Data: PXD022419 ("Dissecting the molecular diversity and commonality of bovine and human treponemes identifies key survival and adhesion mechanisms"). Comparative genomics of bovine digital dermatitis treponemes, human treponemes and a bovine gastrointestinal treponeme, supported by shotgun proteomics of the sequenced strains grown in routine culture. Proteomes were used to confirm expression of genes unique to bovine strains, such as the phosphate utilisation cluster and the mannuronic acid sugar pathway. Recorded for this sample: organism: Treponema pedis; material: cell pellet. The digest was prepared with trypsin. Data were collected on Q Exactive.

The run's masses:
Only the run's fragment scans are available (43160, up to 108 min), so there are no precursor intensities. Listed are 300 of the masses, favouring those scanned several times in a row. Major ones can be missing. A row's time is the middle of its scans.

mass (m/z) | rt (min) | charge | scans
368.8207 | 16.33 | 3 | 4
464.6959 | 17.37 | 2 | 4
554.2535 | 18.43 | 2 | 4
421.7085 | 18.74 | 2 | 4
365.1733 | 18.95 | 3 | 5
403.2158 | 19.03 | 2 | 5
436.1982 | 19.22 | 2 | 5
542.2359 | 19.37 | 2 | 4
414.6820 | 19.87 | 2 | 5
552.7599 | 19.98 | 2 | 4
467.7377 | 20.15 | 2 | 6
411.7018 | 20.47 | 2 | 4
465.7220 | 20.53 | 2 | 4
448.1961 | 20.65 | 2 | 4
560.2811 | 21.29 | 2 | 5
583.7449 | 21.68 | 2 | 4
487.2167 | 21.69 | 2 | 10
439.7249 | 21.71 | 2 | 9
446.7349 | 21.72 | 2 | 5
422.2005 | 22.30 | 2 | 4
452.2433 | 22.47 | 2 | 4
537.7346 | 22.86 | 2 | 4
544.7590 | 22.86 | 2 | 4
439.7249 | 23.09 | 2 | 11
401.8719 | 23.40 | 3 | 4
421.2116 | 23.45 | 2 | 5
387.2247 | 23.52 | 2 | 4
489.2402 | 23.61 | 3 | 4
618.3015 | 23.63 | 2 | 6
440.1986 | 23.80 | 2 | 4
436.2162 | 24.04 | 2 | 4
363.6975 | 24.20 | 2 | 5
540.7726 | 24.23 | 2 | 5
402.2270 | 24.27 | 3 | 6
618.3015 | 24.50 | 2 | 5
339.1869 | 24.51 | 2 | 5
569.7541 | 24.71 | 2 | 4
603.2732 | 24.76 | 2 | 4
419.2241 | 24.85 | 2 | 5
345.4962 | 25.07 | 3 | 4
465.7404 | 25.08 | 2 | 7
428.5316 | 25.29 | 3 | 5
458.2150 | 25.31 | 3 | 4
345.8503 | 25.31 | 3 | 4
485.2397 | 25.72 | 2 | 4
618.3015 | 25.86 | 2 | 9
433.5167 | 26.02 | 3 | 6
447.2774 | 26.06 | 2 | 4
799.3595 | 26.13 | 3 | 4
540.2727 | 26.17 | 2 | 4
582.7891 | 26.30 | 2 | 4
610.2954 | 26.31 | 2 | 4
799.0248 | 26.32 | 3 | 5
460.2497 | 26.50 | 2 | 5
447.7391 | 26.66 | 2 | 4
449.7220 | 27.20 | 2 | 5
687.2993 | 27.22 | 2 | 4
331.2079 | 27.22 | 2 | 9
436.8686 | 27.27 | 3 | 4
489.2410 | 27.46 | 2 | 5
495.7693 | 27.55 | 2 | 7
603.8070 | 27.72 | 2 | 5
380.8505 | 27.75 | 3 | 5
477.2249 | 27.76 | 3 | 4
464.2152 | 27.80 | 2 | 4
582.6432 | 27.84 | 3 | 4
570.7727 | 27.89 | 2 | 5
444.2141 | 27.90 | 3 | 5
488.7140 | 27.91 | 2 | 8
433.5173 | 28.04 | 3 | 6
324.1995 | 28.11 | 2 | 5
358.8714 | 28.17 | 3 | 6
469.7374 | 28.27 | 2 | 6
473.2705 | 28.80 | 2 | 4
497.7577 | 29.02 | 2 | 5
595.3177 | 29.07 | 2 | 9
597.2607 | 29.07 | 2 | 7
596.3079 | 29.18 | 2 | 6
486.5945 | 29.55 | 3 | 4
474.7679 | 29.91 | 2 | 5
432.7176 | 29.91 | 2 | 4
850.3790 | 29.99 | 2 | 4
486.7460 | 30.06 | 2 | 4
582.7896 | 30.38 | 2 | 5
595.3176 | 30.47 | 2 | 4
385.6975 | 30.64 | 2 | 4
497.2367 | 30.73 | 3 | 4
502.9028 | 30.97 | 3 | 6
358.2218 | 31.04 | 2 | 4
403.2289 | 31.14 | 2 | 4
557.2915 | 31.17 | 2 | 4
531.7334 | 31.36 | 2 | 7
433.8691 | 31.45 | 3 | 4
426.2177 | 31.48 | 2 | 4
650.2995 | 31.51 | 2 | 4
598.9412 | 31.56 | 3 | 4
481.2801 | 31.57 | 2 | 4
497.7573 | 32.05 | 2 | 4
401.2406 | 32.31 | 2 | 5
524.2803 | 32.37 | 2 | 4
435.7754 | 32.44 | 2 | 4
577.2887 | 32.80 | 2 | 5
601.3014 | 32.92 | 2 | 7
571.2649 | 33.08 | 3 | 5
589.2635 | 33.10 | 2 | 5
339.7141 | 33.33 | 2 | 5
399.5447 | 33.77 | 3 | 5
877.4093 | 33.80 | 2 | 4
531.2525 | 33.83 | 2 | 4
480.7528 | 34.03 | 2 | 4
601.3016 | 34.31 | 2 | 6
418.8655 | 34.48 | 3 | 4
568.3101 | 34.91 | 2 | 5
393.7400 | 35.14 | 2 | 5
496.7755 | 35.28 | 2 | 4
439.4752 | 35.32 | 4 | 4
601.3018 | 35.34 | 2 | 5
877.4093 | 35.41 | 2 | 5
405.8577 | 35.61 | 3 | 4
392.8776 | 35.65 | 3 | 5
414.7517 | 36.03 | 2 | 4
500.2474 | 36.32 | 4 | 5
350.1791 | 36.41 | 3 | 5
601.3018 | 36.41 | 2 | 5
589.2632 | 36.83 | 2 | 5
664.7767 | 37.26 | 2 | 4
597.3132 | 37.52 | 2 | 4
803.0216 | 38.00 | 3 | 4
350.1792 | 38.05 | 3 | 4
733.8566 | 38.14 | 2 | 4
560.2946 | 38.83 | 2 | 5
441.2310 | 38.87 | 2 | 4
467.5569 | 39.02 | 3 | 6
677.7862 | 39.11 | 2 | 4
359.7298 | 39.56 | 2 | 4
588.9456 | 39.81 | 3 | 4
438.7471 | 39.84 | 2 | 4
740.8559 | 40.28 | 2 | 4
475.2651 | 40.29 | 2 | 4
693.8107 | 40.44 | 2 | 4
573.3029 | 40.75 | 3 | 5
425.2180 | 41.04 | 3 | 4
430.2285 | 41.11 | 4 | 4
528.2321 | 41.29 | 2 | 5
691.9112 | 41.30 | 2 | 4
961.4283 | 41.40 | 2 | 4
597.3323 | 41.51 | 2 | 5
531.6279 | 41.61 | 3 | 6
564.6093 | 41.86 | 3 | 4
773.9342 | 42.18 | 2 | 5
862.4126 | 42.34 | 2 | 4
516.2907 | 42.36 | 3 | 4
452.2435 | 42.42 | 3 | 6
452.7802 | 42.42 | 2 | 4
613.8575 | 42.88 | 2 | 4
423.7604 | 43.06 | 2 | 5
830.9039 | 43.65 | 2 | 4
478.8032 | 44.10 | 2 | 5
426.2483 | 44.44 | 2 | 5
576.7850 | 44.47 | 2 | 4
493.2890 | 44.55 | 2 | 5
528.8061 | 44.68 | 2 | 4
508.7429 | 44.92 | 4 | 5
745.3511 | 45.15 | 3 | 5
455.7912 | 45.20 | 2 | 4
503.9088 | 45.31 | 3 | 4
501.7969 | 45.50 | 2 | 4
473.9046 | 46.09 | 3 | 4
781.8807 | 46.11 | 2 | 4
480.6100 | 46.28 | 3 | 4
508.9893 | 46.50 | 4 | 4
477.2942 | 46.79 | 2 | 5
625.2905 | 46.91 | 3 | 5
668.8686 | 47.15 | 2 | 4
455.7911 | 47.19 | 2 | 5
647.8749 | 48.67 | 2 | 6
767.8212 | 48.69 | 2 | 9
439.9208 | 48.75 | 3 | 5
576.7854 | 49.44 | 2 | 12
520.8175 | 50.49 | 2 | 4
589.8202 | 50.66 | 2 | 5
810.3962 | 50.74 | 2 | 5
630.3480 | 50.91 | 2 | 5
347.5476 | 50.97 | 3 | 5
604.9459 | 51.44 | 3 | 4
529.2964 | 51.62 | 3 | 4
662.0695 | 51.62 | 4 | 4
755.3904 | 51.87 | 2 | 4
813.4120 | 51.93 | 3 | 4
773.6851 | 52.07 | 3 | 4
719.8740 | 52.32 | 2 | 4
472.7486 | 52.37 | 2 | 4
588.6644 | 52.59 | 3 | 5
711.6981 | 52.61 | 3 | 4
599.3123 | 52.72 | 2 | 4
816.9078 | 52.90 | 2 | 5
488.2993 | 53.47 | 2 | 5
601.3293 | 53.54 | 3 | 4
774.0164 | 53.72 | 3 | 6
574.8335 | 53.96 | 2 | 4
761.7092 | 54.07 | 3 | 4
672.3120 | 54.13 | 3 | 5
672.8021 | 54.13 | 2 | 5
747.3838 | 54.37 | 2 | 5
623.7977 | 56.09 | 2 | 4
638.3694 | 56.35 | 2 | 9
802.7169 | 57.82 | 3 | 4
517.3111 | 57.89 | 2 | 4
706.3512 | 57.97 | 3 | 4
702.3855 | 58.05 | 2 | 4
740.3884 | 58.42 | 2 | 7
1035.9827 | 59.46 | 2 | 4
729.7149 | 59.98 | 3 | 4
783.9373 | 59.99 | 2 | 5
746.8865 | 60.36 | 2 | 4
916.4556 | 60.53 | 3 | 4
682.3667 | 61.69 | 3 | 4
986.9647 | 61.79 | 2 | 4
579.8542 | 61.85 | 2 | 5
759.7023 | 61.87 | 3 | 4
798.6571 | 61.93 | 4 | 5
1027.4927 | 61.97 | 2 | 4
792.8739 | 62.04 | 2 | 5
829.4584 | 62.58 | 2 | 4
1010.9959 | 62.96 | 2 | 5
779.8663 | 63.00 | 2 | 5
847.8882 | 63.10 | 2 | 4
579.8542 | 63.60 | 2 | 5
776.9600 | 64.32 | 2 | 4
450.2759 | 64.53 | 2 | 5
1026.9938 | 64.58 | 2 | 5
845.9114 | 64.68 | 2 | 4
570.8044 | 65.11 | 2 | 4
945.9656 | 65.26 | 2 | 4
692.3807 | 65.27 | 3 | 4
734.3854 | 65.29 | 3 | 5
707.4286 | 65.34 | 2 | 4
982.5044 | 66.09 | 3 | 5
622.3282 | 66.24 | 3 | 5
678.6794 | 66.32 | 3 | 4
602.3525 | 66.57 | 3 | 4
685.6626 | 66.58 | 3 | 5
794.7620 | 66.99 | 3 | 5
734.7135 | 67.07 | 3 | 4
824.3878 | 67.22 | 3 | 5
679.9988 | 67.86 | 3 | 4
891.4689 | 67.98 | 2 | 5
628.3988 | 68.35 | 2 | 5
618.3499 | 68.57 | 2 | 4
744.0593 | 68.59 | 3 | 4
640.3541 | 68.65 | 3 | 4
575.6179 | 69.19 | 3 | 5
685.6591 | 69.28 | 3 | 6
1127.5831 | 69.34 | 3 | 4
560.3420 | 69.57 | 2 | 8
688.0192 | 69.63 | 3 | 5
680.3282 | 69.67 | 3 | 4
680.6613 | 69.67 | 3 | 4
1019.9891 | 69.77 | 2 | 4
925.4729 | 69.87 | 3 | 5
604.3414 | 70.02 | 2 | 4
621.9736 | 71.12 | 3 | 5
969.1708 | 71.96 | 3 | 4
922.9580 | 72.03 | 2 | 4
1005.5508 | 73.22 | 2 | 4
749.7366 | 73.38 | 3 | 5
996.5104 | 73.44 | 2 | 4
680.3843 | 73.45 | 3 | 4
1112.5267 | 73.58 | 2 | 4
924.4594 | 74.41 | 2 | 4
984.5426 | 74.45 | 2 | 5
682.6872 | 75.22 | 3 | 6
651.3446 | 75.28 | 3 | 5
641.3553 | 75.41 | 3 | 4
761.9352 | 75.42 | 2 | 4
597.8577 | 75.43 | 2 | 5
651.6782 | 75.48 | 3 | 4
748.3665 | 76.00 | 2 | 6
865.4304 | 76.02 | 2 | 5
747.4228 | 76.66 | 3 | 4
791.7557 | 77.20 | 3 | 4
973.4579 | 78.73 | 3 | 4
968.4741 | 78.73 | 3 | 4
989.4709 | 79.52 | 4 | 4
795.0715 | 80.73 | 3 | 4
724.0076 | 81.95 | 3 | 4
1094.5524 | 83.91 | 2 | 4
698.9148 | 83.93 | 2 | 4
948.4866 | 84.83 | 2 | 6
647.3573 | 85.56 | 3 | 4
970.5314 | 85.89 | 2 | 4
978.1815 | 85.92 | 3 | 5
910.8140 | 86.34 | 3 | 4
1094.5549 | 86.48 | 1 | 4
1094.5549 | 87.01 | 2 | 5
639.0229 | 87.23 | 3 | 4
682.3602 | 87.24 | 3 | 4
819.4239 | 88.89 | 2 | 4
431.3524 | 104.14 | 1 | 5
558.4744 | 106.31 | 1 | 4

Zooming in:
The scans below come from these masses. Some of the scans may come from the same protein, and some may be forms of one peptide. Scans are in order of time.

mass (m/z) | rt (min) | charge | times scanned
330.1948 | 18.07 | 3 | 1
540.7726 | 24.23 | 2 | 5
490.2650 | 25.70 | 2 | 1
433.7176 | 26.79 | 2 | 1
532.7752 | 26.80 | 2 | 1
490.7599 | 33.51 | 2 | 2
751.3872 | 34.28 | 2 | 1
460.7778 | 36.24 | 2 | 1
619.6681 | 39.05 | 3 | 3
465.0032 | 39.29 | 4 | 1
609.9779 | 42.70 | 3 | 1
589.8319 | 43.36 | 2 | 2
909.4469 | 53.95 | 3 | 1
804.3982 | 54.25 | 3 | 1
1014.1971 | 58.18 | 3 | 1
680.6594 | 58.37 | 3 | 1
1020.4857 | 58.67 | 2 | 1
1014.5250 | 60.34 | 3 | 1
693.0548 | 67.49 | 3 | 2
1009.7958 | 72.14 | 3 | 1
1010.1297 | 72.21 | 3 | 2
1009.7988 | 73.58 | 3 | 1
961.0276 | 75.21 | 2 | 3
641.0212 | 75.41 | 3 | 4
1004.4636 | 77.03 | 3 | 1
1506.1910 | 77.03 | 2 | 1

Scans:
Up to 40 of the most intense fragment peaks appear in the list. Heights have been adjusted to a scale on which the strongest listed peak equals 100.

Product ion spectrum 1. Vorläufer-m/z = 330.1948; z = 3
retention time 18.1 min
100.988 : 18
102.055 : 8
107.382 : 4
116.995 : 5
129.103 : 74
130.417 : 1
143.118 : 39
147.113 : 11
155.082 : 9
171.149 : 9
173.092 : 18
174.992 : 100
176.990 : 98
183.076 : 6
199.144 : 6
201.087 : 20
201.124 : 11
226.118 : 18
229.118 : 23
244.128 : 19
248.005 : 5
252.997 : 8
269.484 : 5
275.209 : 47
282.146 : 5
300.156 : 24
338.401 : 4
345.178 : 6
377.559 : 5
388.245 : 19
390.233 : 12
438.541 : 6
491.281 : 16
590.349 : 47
Interpretation: VEAVVTDKK (99%)
Ions assigned: y1 at 147.11 | y2 at 275.21 | y3 at 390.23 | y4 at 491.28 | y5 at 590.35 | b2 at 229.12 | b3 at 300.16 | y1-H2O at 129.10 | b3-H2O at 282.15 | a2 at 201.12 | internal TDK at 345.18 | Imm-E at 102.06

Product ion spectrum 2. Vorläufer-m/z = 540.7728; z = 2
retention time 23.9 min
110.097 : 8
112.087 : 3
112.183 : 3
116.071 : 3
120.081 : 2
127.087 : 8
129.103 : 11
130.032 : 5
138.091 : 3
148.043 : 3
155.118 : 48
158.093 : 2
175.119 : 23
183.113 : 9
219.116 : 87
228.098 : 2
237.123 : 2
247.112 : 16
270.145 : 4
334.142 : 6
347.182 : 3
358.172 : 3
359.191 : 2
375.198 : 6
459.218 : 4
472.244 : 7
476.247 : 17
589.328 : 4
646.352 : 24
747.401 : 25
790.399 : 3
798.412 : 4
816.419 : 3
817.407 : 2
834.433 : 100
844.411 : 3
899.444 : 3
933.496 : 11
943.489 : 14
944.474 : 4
Interpretation: M[Oxidation]VSTGITAER (99%)
Ions assigned: y1 at 175.12 | y3 at 375.20 | y4 at 476.25 | y5 at 589.33 | y6 at 646.35 | y7 at 747.40 | y8 at 834.43 | y9 at 933.50 | b2 at 247.11 | b3 at 334.14 | y1-NH3 at 158.09 | y3-NH3 at 358.17 | y4-NH3 at 459.22 | y8-H2O at 816.42 | y8-NH3 at 817.41 | b2-CH4SO at 183.11 | b3-CH4SO at 270.15 | a2 at 219.12 | internal STGI at 359.19 | Imm-R-NH3 at 112.09

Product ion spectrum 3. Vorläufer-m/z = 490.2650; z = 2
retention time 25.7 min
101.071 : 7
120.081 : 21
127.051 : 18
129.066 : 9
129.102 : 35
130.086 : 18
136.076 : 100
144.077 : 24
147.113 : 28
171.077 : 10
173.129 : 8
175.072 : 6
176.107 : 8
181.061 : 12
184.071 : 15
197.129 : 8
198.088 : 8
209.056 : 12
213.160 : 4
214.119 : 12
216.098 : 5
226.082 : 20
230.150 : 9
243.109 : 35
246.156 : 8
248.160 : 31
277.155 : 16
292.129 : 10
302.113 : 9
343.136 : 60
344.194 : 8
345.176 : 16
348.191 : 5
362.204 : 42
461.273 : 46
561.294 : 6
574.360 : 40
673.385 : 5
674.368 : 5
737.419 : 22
Interpretation: NGAYLVNTK (99%)
Ions assigned: y1 at 147.11 | y2 at 248.16 | y3 at 362.20 | y4 at 461.27 | y5 at 574.36 | y6 at 737.42 | b3 at 243.11 | y1-H2O at 129.10 | y1-NH3 at 130.09 | y2-H2O at 230.15 | y3-H2O at 344.19 | y3-NH3 at 345.18 | b3-NH3 at 226.08 | a2 at 144.08 | internal GA-CO at 101.07 | internal GA at 129.07 | internal NT-H2O at 198.09 | internal LV at 213.16 | internal VN at 214.12 | internal NT at 216.10 | internal YL at 277.16 | internal GAY at 292.13 | internal AYL at 348.19 | Imm-Y at 136.08

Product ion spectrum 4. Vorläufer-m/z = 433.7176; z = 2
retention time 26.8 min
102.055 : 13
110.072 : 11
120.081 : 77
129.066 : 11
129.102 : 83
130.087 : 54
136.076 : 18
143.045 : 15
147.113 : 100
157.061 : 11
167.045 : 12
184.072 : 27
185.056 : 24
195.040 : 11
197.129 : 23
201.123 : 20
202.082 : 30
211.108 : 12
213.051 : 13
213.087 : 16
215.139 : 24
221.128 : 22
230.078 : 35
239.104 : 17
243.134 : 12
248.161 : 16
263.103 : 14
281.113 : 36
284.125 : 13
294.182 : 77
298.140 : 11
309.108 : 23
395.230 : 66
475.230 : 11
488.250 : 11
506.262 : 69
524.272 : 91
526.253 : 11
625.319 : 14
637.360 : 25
Interpretation: NDIETFK (99%)
Ions assigned: y1 at 147.11 | y2 at 294.18 | y3 at 395.23 | y4 at 524.27 | y5 at 637.36 | b2 at 230.08 | y1-H2O at 129.10 | y1-NH3 at 130.09 | y4-H2O at 506.26 | b2-NH3 at 213.05 | a2 at 202.08 | internal IE-CO at 215.14 | internal IE at 243.13 | Imm-E at 102.06 | Imm-F at 120.08

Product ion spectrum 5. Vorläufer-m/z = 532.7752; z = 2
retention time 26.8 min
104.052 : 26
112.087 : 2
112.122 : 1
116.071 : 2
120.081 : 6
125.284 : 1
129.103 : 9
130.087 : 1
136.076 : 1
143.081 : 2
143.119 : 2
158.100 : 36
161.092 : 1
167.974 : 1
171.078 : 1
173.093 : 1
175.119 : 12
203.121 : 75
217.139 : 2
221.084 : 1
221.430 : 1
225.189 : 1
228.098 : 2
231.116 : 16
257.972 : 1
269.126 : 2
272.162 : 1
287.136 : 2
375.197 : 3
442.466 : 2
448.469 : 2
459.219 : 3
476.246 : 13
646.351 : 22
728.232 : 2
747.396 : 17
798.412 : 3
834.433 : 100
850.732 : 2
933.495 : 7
Compared with scan 2, this peptide measures about 16.00 Da lighter. Shared peaks include scan 2's y1, y3, y4, y6, y7, y8 and y9. Shifted by that mass: that scan's b2 to 231.12.
Interpretation: MVSTGITAER (99%)
Ions assigned: y1 at 175.12 | y3 at 375.20 | y4 at 476.25 | y6 at 646.35 | y7 at 747.40 | y8 at 834.43 | y9 at 933.50 | b2 at 231.12 | y2-NH3 at 287.14 | y4-NH3 at 459.22 | a2 at 203.12 | internal TA at 173.09 | internal TGI at 272.16 | Imm-M at 104.05 | Imm-R-NH3 at 112.09

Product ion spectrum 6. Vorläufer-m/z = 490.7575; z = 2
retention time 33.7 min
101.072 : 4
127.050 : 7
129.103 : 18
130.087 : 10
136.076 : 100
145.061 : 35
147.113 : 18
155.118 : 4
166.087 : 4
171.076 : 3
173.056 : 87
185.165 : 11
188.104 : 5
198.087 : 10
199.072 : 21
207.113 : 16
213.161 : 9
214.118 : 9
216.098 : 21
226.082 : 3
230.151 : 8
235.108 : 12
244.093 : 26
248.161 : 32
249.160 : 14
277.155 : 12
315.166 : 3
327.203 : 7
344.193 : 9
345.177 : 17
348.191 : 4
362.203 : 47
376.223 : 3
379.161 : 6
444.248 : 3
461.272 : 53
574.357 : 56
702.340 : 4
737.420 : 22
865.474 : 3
Compared with scan 3, the neutral mass is about 0.99 Da heavier. Recurring here: scan 3's y1, y2, y3, y4, y5 and y6. Moved by the same mass: that scan's b3 to 244.09.
Interpretation: N[Deamidated]GAYLVNTK (99%)
Ions assigned: y1 at 147.11 | y2 at 248.16 | y3 at 362.20 | y4 at 461.27 | y5 at 574.36 | y6 at 737.42 | y8 at 865.47 | b2 at 173.06 | b3 at 244.09 | y1-H2O at 129.10 | y1-NH3 at 130.09 | y2-H2O at 230.15 | y3-H2O at 344.19 | y3-NH3 at 345.18 | y4-NH3 at 444.25 | b3-H2O at 226.08 | a2 at 145.06 | a3 at 216.10 | internal LV-CO at 185.17 | internal AY-CO at 207.11 | internal LV at 213.16 | internal VN at 214.12 | internal AY at 235.11 | internal YL-CO at 249.16 | internal YL at 277.16 | internal VNT at 315.17 | internal LVN at 327.20 | internal AYL at 348.19 | internal YLV at 376.22 | Imm-Y at 136.08

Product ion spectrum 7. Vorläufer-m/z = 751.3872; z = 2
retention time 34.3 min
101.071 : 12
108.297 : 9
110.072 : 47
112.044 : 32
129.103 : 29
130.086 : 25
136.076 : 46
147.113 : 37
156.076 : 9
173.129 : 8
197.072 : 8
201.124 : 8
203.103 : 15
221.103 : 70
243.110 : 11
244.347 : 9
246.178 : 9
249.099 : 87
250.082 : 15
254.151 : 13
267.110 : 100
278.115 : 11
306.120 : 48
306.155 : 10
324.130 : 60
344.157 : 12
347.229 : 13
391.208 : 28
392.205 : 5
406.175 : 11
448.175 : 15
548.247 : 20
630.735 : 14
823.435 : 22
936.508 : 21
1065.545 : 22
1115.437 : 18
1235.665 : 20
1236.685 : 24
Interpretation: EHGIELAYNQTVK (99%)
Ions assigned: y1 at 147.11 | y2 at 246.18 | y3 at 347.23 | y7 at 823.44 | y8 at 936.51 | y9 at 1065.55 | y11 at 1235.67 | b2 at 267.11 | b3 at 324.13 | y1-H2O at 129.10 | y1-NH3 at 130.09 | b2-H2O at 249.10 | b3-H2O at 306.12 | b5-H2O at 548.25 | internal TV-CO at 173.13 | internal TV at 201.12 | internal NQ at 243.11 | internal YN at 278.12 | internal NQT at 344.16 | internal YNQ at 406.18 | Imm-Q at 101.07 | Imm-H at 110.07 | Imm-Y at 136.08

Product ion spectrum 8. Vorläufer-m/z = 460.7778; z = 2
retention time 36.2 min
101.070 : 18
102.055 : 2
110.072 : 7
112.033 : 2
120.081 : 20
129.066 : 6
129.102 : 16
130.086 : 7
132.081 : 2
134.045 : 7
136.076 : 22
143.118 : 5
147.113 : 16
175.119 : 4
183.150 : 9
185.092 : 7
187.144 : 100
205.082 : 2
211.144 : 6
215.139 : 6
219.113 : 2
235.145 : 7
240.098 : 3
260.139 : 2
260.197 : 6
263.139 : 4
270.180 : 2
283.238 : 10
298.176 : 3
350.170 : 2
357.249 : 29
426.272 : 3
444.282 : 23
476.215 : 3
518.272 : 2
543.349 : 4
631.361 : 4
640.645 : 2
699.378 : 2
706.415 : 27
Interpretation: TIYVSPLK (99%)
Ions assigned: y1 at 147.11 | y2 at 260.20 | y3 at 357.25 | y4 at 444.28 | y5 at 543.35 | y6 at 706.42 | b2 at 215.14 | y1-H2O at 129.10 | y1-NH3 at 130.09 | y4-H2O at 426.27 | a2 at 187.14 | internal PL-CO at 183.15 | internal SP at 185.09 | internal PL at 211.14 | internal YV-CO at 235.15 | internal YV at 263.14 | internal SPL at 298.18 | internal YVS at 350.17 | Imm-Y at 136.08

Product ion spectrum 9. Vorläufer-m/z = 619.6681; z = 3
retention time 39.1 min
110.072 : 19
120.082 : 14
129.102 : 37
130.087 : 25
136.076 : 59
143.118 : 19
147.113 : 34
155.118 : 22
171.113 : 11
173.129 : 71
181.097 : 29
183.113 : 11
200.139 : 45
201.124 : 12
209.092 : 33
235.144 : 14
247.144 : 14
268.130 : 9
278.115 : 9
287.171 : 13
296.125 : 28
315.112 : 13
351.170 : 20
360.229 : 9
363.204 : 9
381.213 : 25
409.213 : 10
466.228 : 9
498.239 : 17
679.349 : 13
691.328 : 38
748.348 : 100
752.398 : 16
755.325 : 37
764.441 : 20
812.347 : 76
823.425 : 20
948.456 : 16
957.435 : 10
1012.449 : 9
Against scan 7, the neutral mass is about 355.22 Da heavier. Recurring here: that scan's y1 and y7. Moved by the same mass: scan 7's b3 to 679.35 (b6 here).
Interpretation: NLKEHGIELAYNQTVK (90%)
Ions assigned: y1 at 147.11 | y6 at 752.40 | y7 at 823.43 | b6 at 679.35 | y1-H2O at 129.10 | y1-NH3 at 130.09 | a2 at 200.14 | Imm-H at 110.07 | Imm-Y at 136.08

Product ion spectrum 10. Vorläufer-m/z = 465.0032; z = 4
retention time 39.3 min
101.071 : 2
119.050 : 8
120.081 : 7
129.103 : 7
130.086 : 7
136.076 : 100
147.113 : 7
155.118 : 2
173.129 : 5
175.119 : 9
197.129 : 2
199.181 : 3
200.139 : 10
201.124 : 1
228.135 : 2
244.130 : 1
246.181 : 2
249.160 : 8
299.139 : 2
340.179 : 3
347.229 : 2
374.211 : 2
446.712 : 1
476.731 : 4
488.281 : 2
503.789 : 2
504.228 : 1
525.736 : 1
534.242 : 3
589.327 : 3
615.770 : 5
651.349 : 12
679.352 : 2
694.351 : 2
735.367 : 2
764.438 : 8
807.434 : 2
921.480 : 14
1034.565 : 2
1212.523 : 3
Relative to scan 7, this peptide measures about 355.22 Da heavier. The peaks in common include scan 7's y1, y2 and y3. Moved by the same mass: scan 7's b3 to 679.35 (b6 here).
Interpretation: NLKEHGIELAYNQTVK (99%)
Ions assigned: y1 at 147.11 | y2 at 246.18 | y3 at 347.23 | y5 at 589.33 | b2 at 228.14 | b6 at 679.35 | b6++ at 340.18 | b8 at 921.48 | b9 at 1034.57 | y1-H2O at 129.10 | y1-NH3 at 130.09 | y6-NH3 at 735.37 | a2 at 200.14 | internal TV-CO at 173.13 | internal TV at 201.12 | Imm-Q at 101.07 | Imm-Y at 136.08

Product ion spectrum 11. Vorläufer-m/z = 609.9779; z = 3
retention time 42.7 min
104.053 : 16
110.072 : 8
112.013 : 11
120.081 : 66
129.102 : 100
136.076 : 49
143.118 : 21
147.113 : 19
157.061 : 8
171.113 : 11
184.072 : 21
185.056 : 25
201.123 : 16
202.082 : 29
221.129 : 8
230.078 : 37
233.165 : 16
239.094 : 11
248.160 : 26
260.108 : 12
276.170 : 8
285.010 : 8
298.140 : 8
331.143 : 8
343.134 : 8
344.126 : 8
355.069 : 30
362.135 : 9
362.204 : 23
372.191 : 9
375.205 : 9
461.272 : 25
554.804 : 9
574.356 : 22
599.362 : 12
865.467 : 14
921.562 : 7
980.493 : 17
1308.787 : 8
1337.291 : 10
Compared with scan 6, the neutral mass is about 847.41 Da heavier. Shared peaks include scan 6's y1, y2, y3, y4 and y5.
Interpretation: NDIETFKN[Deamidated]GAYLVNTK (90%)
Ions assigned: y1 at 147.11 | y2 at 248.16 | y3 at 362.20 | y4 at 461.27 | y5 at 574.36 | y10++ at 554.80 | b2 at 230.08 | y1-H2O at 129.10 | a2 at 202.08 | internal FK at 276.17 | internal KN[Deamidated]GA at 372.19 | Imm-F at 120.08 | Imm-Y at 136.08

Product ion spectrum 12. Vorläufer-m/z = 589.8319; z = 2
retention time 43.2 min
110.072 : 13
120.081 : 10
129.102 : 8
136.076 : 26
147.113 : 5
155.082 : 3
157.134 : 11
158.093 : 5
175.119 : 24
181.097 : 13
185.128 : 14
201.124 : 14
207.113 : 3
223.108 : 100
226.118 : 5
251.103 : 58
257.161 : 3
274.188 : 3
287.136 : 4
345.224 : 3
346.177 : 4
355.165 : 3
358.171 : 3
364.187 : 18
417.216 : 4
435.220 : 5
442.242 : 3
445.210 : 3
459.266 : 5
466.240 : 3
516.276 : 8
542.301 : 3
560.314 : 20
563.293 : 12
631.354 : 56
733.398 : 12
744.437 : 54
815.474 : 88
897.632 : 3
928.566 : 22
Interpretation: SYIALATNAVR (99%)
Ions assigned: y1 at 175.12 | y2 at 274.19 | y3 at 345.22 | y4 at 459.27 | y5 at 560.31 | y6 at 631.35 | y7 at 744.44 | y8 at 815.47 | y9 at 928.57 | b2 at 251.10 | b3 at 364.19 | b4 at 435.22 | y1-NH3 at 158.09 | y2-NH3 at 257.16 | y4-NH3 at 442.24 | y5-H2O at 542.30 | b3-H2O at 346.18 | b4-H2O at 417.22 | a2 at 223.11 | internal IA-CO at 157.13 | internal IA at 185.13 | internal ATN at 287.14 | internal ATNA at 358.17 | Imm-Y at 136.08

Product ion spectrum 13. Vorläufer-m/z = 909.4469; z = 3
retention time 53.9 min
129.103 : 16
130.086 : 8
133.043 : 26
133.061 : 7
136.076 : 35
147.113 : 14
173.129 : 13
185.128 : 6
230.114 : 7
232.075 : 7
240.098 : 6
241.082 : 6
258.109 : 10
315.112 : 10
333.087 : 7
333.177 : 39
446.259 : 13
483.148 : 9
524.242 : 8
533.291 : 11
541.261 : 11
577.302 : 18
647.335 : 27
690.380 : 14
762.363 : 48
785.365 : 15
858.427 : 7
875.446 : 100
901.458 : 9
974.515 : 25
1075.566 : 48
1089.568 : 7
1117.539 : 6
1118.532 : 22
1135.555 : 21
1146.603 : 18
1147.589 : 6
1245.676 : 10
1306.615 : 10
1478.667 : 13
Interpretation: QETSIKDVYAIGDC[Carbamidomethyl]ATVLDNSIGEK (99%)
Ions assigned: y1 at 147.11 | y3 at 333.18 | y4 at 446.26 | y5 at 533.29 | y6 at 647.34 | y7 at 762.36 | y8 at 875.45 | y9 at 974.52 | y10 at 1075.57 | y11 at 1146.60 | y12 at 1306.62 | y14 at 1478.67 | b2 at 258.11 | b8 at 901.46 | b10 at 1135.56 | y1-H2O at 129.10 | y1-NH3 at 130.09 | y8-NH3 at 858.43 | b2-H2O at 240.10 | b2-NH3 at 241.08 | b5-H2O at 541.26 | b7-NH3 at 785.37 | b10-H2O at 1117.54 | b10-NH3 at 1118.53 | a2 at 230.11 | internal AI at 185.13 | internal C[Carbamidomethyl]A at 232.08 | internal GDC[Carbamidomethyl] at 333.09 | Imm-C(cam) at 133.04 | Imm-Y at 136.08

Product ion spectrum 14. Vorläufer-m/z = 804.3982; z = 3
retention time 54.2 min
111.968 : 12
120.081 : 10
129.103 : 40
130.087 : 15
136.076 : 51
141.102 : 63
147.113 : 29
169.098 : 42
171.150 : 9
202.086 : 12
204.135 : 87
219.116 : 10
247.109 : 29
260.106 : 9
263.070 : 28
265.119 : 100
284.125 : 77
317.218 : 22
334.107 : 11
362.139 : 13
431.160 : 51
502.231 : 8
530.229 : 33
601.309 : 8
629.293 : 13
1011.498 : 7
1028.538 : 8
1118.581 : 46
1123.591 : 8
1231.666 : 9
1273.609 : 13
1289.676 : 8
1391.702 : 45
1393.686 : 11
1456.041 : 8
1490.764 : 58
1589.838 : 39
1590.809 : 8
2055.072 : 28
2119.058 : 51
Interpretation: EYPADM[Oxidation]VVVC[Carbamidomethyl]IGFRPNTELGK (99%)
Ions assigned: y1 at 147.11 | y2 at 204.14 | y3 at 317.22 | y10 at 1118.58 | y11 at 1231.67 | y12 at 1391.70 | y13 at 1490.76 | y14 at 1589.84 | y18++ at 1011.50 | y19 at 2119.06 | y1-H2O at 129.10 | y1-NH3 at 130.09 | a2 at 265.12 | internal PA-CO at 141.10 | internal PA at 169.10 | internal M[Oxidation]V-CO at 219.12 | internal M[Oxidation]V at 247.11 | internal VC[Carbamidomethyl] at 260.11 | internal DM[Oxidation] at 263.07 | internal PAD at 284.13 | internal ADM[Oxidation] at 334.11 | internal DM[Oxidation]V at 362.14 | internal PADM[Oxidation] at 431.16 | internal PADM[Oxidation]V at 530.23 | internal PADM[Oxidation]VV at 629.29 | Imm-F at 120.08 | Imm-Y at 136.08

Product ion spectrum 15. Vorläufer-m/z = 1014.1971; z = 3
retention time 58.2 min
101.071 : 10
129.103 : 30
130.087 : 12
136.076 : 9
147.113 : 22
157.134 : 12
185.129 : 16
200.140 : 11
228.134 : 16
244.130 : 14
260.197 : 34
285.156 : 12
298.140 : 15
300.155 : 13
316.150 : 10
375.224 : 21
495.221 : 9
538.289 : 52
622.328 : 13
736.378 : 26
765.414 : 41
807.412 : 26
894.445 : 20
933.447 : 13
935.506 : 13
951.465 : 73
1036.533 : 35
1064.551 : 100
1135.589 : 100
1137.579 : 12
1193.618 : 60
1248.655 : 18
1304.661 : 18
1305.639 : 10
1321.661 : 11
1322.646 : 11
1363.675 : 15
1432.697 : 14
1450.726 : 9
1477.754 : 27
Interpretation: SGVVAAHNASGIALDSIGVQGSNGINIYDLK (99%)
Ions assigned: y1 at 147.11 | y2 at 260.20 | y3 at 375.22 | y4 at 538.29 | y6 at 765.41 | y11 at 1193.62 | y14 at 1477.75 | b3 at 244.13 | b7 at 622.33 | b8 at 736.38 | b9 at 807.41 | b10 at 894.45 | b11 at 951.47 | b12 at 1064.55 | b13 at 1135.59 | b16 at 1450.73 | y1-H2O at 129.10 | y1-NH3 at 130.09 | y12-NH3 at 1304.66 | b11-H2O at 933.45 | internal IA-CO at 157.13 | internal IA at 185.13 | internal VQ-CO at 200.14 | internal VQ at 228.13 | internal GVQ at 285.16 | internal LDS-H2O at 298.14 | internal ALD at 300.16 | internal LDS at 316.15 | Imm-Q at 101.07 | Imm-Y at 136.08

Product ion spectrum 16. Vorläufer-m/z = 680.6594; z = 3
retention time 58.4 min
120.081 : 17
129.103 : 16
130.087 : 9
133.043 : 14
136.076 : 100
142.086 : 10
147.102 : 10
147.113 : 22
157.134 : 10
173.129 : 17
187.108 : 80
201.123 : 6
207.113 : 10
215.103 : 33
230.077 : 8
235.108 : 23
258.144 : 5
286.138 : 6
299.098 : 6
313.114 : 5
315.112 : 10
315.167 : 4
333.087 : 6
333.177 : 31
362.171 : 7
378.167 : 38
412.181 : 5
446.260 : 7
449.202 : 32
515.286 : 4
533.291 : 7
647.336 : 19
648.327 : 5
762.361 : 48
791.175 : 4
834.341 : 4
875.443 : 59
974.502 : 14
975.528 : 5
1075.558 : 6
Against scan 13, the neutral mass is about 686.36 Da lighter. The peaks in common include that scan's y3, y4, y5, y6, y7, y8, y9 and y10. Moved by the same mass: scan 13's b8 to 215.10 (b2 here), b10 to 449.20 (b4 here).
Interpretation: DVYAIGDC[Carbamidomethyl]ATVLDNSIGEK (99%)
Ions assigned: y1 at 147.11 | y3 at 333.18 | y4 at 446.26 | y5 at 533.29 | y6 at 647.34 | y7 at 762.36 | y8 at 875.44 | y9 at 974.50 | y10 at 1075.56 | b2 at 215.10 | b3 at 378.17 | b4 at 449.20 | y1-H2O at 129.10 | y1-NH3 at 130.09 | y2-H2O at 258.14 | y3-H2O at 315.17 | y5-H2O at 515.29 | a2 at 187.11 | internal TV-CO at 173.13 | internal TV at 201.12 | internal YA-CO at 207.11 | internal DN at 230.08 | internal YA at 235.11 | internal IGD at 286.14 | internal GDC[Carbamidomethyl] at 333.09 | Imm-C(cam) at 133.04 | Imm-Y at 136.08

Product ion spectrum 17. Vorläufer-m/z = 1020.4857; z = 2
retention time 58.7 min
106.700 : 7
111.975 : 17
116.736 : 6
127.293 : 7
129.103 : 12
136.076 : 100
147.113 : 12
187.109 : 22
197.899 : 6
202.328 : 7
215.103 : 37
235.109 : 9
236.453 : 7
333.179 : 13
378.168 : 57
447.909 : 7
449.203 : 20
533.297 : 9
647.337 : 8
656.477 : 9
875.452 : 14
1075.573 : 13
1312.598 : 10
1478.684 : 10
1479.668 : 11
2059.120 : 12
The same neutral mass as scan 16, in a different charge state and at about the same time. The peaks in common include that scan's b3, b4, y1, y3, y5, y6, y8 and y10.
Interpretation: DVYAIGDC[Carbamidomethyl]ATVLDNSIGEK (99%)
Ions assigned: y1 at 147.11 | y3 at 333.18 | y5 at 533.30 | y6 at 647.34 | y8 at 875.45 | y10 at 1075.57 | y14 at 1478.68 | b2 at 215.10 | b3 at 378.17 | b4 at 449.20 | y1-H2O at 129.10 | a2 at 187.11 | internal YA at 235.11 | Imm-Y at 136.08

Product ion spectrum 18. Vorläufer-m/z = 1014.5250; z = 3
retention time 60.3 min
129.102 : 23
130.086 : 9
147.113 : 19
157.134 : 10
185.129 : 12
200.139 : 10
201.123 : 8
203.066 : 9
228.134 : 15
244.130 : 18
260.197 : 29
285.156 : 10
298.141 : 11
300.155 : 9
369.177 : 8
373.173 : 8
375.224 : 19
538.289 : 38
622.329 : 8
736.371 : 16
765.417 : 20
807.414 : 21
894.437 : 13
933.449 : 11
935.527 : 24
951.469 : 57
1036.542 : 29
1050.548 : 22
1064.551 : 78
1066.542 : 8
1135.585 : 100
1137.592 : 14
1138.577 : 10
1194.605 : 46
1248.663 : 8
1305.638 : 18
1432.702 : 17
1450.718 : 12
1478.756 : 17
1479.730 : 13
Compared with scan 15, this peptide measures about 0.98 Da heavier. Shared peaks include scan 15's b12, b13, b16, y1, y2, y3, y4 and y6. Moved by the same mass: that scan's y11 to 1194.61, y14 to 1478.76.
Interpretation: SGVVAAHNASGIALDSIGVQGSN[Deamidated]GINIYDLK (99%)
Ions assigned: y1 at 147.11 | y2 at 260.20 | y3 at 375.22 | y4 at 538.29 | y6 at 765.42 | y8 at 935.53 | y9 at 1050.55 | y10 at 1137.59 | y11 at 1194.61 | y14 at 1478.76 | b3 at 244.13 | b7 at 622.33 | b8 at 736.37 | b9 at 807.41 | b10 at 894.44 | b11 at 951.47 | b12 at 1064.55 | b13 at 1135.59 | b14 at 1248.66 | b16 at 1450.72 | y1-H2O at 129.10 | y1-NH3 at 130.09 | y12-NH3 at 1305.64 | b11-H2O at 933.45 | b16-H2O at 1432.70 | internal IA-CO at 157.13 | internal IA at 185.13 | internal VQ-CO at 200.14 | internal SI at 201.12 | internal DS at 203.07 | internal VQ at 228.13 | internal GVQ at 285.16 | internal ALD at 300.16 | internal DSIG at 373.17

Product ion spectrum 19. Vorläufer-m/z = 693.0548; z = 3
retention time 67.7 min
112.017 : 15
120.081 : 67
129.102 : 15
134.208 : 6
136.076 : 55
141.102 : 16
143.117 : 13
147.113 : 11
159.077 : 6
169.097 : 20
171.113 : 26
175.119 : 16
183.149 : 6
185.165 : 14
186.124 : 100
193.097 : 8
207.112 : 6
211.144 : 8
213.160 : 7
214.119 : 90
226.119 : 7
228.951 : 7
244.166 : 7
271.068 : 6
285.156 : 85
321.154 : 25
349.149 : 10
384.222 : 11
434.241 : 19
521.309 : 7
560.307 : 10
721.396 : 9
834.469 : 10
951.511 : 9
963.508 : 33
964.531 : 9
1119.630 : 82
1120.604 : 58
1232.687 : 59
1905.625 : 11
Interpretation: NVAVIGAGYIGVELAEAFKR (90%)
Ions assigned: y1 at 175.12 | y6 at 721.40 | y7 at 834.47 | y8 at 963.51 | y10 at 1119.63 | y10++ at 560.31 | y11 at 1232.69 | b2 at 214.12 | b3 at 285.16 | b4 at 384.22 | a2 at 186.12 | internal VA-CO at 143.12 | internal VA at 171.11 | internal VI-CO at 185.17 | internal VI at 213.16 | internal GAGY at 349.15 | Imm-F at 120.08 | Imm-Y at 136.08

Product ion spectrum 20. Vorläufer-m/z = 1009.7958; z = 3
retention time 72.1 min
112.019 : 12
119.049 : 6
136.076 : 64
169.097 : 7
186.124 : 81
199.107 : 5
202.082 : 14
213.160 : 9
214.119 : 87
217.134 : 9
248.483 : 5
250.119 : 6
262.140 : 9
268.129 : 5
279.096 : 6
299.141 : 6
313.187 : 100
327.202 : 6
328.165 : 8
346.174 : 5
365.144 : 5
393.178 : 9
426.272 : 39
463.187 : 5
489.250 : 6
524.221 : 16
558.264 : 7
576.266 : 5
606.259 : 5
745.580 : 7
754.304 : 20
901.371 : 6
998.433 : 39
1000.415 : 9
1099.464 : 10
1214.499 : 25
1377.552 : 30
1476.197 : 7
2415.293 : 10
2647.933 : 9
Interpretation: NVVLIDSM[Oxidation]PTSLSNYYDTPFTEMMDK (90%)
Ions assigned: y2 at 262.14 | y3 at 393.18 | y4 at 524.22 | y6 at 754.30 | y7 at 901.37 | y8 at 998.43 | y9 at 1099.46 | y10 at 1214.50 | y11 at 1377.55 | b2 at 214.12 | b3 at 313.19 | b4 at 426.27 | a2 at 186.12 | internal PT at 199.11 | internal SN at 202.08 | internal VL at 213.16 | internal YD at 279.10 | internal TPF-H2O at 328.17 | internal TPF at 346.17 | internal SNY at 365.14 | internal IDSM[Oxidation] at 463.19 | internal PFTEM at 606.26 | Imm-Y at 136.08

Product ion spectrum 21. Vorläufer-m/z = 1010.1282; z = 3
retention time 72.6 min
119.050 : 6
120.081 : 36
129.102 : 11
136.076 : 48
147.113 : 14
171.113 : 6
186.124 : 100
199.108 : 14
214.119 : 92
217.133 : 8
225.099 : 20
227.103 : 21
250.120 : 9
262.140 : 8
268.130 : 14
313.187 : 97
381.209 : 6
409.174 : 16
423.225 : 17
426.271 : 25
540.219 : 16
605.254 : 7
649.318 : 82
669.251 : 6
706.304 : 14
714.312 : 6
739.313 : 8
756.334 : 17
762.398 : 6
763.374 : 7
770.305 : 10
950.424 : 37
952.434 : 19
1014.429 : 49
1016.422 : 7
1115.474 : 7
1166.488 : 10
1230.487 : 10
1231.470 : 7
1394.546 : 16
Interpretation: NVVLIDSMPTSLSNYYDTPFTEMM[Oxidation]DK picked at isotope +1 (75%); NVVLIDSMPTSLSN[Deamidated]YYDTPFTEMM[Oxidation]DK (10%); none of these (15%)
A deamidated peptide is hard to tell from a heavier isotope of the unmodified one.
Ions assigned for the leading candidate: y1 at 147.11 | y2 at 262.14 | y3 at 409.17 | y4 at 540.22 | y5 at 669.25 | y6 at 770.31 | y8 at 1014.43 | y9 at 1115.47 | b2 at 214.12 | b3 at 313.19 | b4 at 426.27 | y1-H2O at 129.10 | y6-CH4SO at 706.30 | y8-CH4SO at 950.42 | a2 at 186.12 | internal PT-CO at 171.11 | internal PT at 199.11 | Imm-F at 120.08 | Imm-Y at 136.08

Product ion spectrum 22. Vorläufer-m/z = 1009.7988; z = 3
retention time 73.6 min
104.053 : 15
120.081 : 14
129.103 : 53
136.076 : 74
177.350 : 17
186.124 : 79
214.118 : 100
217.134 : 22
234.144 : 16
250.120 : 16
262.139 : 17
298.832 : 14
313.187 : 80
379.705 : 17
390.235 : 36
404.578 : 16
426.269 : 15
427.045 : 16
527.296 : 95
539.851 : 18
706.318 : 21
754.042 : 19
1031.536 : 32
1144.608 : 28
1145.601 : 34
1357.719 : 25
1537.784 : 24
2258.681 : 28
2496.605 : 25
Interpretation: NVVLIDSM[Oxidation]PTSLSNYYDTPFTEMMDK (25%); NVVLIDSMPTSLSNYYDTPFTEM[Oxidation]MDK (20%); NVVLIDSMPTSLSNYYDTPFTEMM[Oxidation]DK (15%); none of these (40%)
Localization is not certain.
Ions assigned for the leading candidate: y2 at 262.14 | b2 at 214.12 | b3 at 313.19 | b4 at 426.27 | y1-H2O at 129.10 | a2 at 186.12 | Imm-M at 104.05 | Imm-F at 120.08 | Imm-Y at 136.08

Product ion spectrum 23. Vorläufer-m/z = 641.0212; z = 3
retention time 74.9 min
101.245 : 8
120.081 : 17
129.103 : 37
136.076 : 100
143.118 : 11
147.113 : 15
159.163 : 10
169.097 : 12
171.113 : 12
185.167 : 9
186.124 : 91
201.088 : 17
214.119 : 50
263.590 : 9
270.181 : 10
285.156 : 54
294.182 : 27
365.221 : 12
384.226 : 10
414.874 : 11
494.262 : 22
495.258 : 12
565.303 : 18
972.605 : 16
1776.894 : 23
Against scan 19, the neutral mass is about 156.10 Da lighter. The peaks in common include scan 19's b2, b3 and b4. Moved by the same mass: that scan's y6 to 565.30 (y5 here).
Interpretation: NVAVIGAGYIGVELAEAFK (90%)
Ions assigned: y1 at 147.11 | y2 at 294.18 | y3 at 365.22 | y4 at 494.26 | y5 at 565.30 | b2 at 214.12 | b3 at 285.16 | b4 at 384.23 | y1-H2O at 129.10 | a2 at 186.12 | internal VA-CO at 143.12 | internal VA at 171.11 | internal AE at 201.09 | internal VAV at 270.18 | Imm-F at 120.08 | Imm-Y at 136.08

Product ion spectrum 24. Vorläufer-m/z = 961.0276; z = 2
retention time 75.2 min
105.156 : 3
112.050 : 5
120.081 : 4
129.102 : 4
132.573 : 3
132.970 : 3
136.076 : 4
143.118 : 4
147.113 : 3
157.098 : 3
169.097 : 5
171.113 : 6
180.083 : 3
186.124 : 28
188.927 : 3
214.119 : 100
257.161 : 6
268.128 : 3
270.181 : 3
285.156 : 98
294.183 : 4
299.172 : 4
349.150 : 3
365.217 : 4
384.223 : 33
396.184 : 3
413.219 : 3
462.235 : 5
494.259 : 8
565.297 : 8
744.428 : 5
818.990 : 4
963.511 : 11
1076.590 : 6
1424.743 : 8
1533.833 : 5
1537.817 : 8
Same neutral mass as scan 23, in a different charge state and at about the same time. Recurring here: scan 23's b2, b3, b4, y1, y2, y3, y4 and y5.
Interpretation: NVAVIGAGYIGVELAEAFK (99%)
Ions assigned: y1 at 147.11 | y2 at 294.18 | y3 at 365.22 | y4 at 494.26 | y5 at 565.30 | y9 at 963.51 | y10 at 1076.59 | y14 at 1424.74 | y15 at 1537.82 | b2 at 214.12 | b3 at 285.16 | b4 at 384.22 | y1-H2O at 129.10 | b3-NH3 at 268.13 | a2 at 186.12 | a3 at 257.16 | internal VA-CO at 143.12 | internal GV at 157.10 | internal VA at 171.11 | internal VAV at 270.18 | internal IGAG at 299.17 | internal GAGY at 349.15 | Imm-F at 120.08 | Imm-Y at 136.08

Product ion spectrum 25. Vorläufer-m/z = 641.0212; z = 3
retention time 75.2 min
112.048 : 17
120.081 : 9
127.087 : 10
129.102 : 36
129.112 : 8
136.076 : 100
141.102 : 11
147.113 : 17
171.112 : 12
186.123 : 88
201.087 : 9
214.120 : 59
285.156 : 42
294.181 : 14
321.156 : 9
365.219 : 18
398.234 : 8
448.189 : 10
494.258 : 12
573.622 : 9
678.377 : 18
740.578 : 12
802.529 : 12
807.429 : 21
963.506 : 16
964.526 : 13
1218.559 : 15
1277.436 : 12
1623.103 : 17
The same precursor as scan 23 and at about the same time. Shared peaks include scan 23's b2, b3, y1, y2, y3 and y4.
Interpretation: NVAVIGAGYIGVELAEAFK (99%)
Ions assigned: y1 at 147.11 | y2 at 294.18 | y3 at 365.22 | y4 at 494.26 | y6 at 678.38 | y7 at 807.43 | y9 at 963.51 | b2 at 214.12 | b3 at 285.16 | y1-H2O at 129.10 | a2 at 186.12 | internal VA at 171.11 | internal AE at 201.09 | Imm-F at 120.08 | Imm-Y at 136.08

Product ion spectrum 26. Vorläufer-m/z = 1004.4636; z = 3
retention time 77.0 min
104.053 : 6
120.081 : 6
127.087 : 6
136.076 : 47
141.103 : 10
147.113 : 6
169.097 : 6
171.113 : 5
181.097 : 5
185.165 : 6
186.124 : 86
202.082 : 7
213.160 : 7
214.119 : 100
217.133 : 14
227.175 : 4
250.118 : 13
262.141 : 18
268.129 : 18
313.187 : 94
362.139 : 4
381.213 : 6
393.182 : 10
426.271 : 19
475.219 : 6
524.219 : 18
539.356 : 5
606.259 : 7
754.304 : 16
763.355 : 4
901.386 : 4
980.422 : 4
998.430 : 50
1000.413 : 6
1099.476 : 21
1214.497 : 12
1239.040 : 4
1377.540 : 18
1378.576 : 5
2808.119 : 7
Relative to scan 20, this peptide measures about 16.00 Da lighter. The peaks in common include scan 20's y2, y3, y4, y6, y7, y8, y9 and y10.
Interpretation: NVVLIDSMPTSLSNYYDTPFTEMMDK (99%)
Ions assigned: y1 at 147.11 | y2 at 262.14 | y3 at 393.18 | y4 at 524.22 | y6 at 754.30 | y7 at 901.39 | y8 at 998.43 | y9 at 1099.48 | y10 at 1214.50 | b2 at 214.12 | b3 at 313.19 | b4 at 426.27 | b5 at 539.36 | y8-H2O at 980.42 | a2 at 186.12 | internal VL-CO at 185.17 | internal SN at 202.08 | internal VL at 213.16 | internal LI at 227.18 | internal TEM at 362.14 | internal PFTE at 475.22 | internal PFTEM at 606.26 | Imm-M at 104.05 | Imm-F at 120.08 | Imm-Y at 136.08

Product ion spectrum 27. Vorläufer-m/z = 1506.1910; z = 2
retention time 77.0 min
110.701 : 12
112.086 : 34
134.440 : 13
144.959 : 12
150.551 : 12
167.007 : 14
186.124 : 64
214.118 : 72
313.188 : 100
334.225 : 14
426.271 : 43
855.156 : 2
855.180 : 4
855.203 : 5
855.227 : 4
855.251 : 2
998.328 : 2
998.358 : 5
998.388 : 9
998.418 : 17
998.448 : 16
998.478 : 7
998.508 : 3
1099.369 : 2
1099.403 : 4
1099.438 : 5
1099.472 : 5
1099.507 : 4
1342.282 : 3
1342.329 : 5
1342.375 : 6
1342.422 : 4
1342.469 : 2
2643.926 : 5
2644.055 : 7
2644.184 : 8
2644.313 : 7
Same neutral mass as scan 26, at another charge and at about the same time. The peaks in common include that scan's b2, b3, b4, y8 and y9.
Interpretation: NVVLIDSMPTSLSNYYDTPFTEMMDK (60%); none of these (40%)
Ions assigned: y8 at 998.42 | y9 at 1099.47 | b2 at 214.12 | b3 at 313.19 | b4 at 426.27 | a2 at 186.12

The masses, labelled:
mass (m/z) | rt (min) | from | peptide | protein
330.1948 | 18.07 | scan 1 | VEAVVTDKK | NADH oxidase (S5ZYX1)
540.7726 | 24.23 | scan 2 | M[Oxidation]VSTGITAER | NADH oxidase (S5ZYX1)
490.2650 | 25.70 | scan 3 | NGAYLVNTK | NADH oxidase (S5ZYX1)
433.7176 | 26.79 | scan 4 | NDIETFK | NADH oxidase (S5ZYX1)
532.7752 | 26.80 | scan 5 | MVSTGITAER | NADH oxidase (S5ZYX1)
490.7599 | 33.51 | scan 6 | N[Deamidated]GAYLVNTK | NADH oxidase (S5ZYX1)
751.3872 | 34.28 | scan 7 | EHGIELAYNQTVK | NADH oxidase (S5ZYX1)
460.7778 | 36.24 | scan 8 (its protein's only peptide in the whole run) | TIYVSPLK | Histidine phosphatase family protein (A0AA87NUF1) (rests on one peptide)
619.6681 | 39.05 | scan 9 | NLKEHGIELAYNQTVK | NADH oxidase (S5ZYX1)
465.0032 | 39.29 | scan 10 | NLKEHGIELAYNQTVK | NADH oxidase (S5ZYX1)
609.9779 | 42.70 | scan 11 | NDIETFKN[Deamidated]GAYLVNTK | NADH oxidase (S5ZYX1)
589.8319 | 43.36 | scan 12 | SYIALATNAVR | NADH oxidase (S5ZYX1)
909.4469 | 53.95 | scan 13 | QETSIKDVYAIGDC[Carbamidomethyl]ATVLDNSIGEK | NADH oxidase (S5ZYX1)
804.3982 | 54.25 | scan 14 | EYPADM[Oxidation]VVVC[Carbamidomethyl]IGFRPNTELGK | NADH oxidase (S5ZYX1)
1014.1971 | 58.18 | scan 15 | SGVVAAHNASGIALDSIGVQGSNGINIYDLK | NADH oxidase (S5ZYX1)
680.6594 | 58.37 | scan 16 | DVYAIGDC[Carbamidomethyl]ATVLDNSIGEK | NADH oxidase (S5ZYX1)
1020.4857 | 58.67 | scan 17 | DVYAIGDC[Carbamidomethyl]ATVLDNSIGEK | NADH oxidase (S5ZYX1)
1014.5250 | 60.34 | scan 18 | SGVVAAHNASGIALDSIGVQGSN[Deamidated]GINIYDLK | NADH oxidase (S5ZYX1)
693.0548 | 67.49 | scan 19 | NVAVIGAGYIGVELAEAFKR | NADH oxidase (S5ZYX1)
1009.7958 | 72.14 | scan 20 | NVVLIDSM[Oxidation]PTSLSNYYDTPFTEMMDK | NADH oxidase (S5ZYX1)
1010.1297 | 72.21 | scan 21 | NVVLIDSMPTSLSNYYDTPFTEMM[Oxidation]DK picked at isotope +1 (uncertain) | NADH oxidase (S5ZYX1)
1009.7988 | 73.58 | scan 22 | NVVLIDSM[Oxidation]PTSLSNYYDTPFTEMMDK (only a guess) | NADH oxidase (S5ZYX1), if the peptide is right
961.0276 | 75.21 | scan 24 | NVAVIGAGYIGVELAEAFK | NADH oxidase (S5ZYX1)
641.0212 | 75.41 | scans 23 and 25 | NVAVIGAGYIGVELAEAFK | NADH oxidase (S5ZYX1)
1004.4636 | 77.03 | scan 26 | NVVLIDSMPTSLSNYYDTPFTEMMDK | NADH oxidase (S5ZYX1)
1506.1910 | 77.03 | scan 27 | NVVLIDSMPTSLSNYYDTPFTEMMDK (uncertain) | NADH oxidase (S5ZYX1), if the peptide is right

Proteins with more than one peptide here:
- Scans 1, 2, 3, 4, 5, 6, 7, 9, 10, 11, 12, 13, 14, 15, 16, 17, 18, 19, 20, 21, 23, 24, 25 and 26: 15 peptides of NADH oxidase (TPE_0842, S5ZYX1, Treponema pedis). These scans cover residues 163-182, 186-227 and 235-357 of its 456 residues. Scans 22 and 27 may belong here too.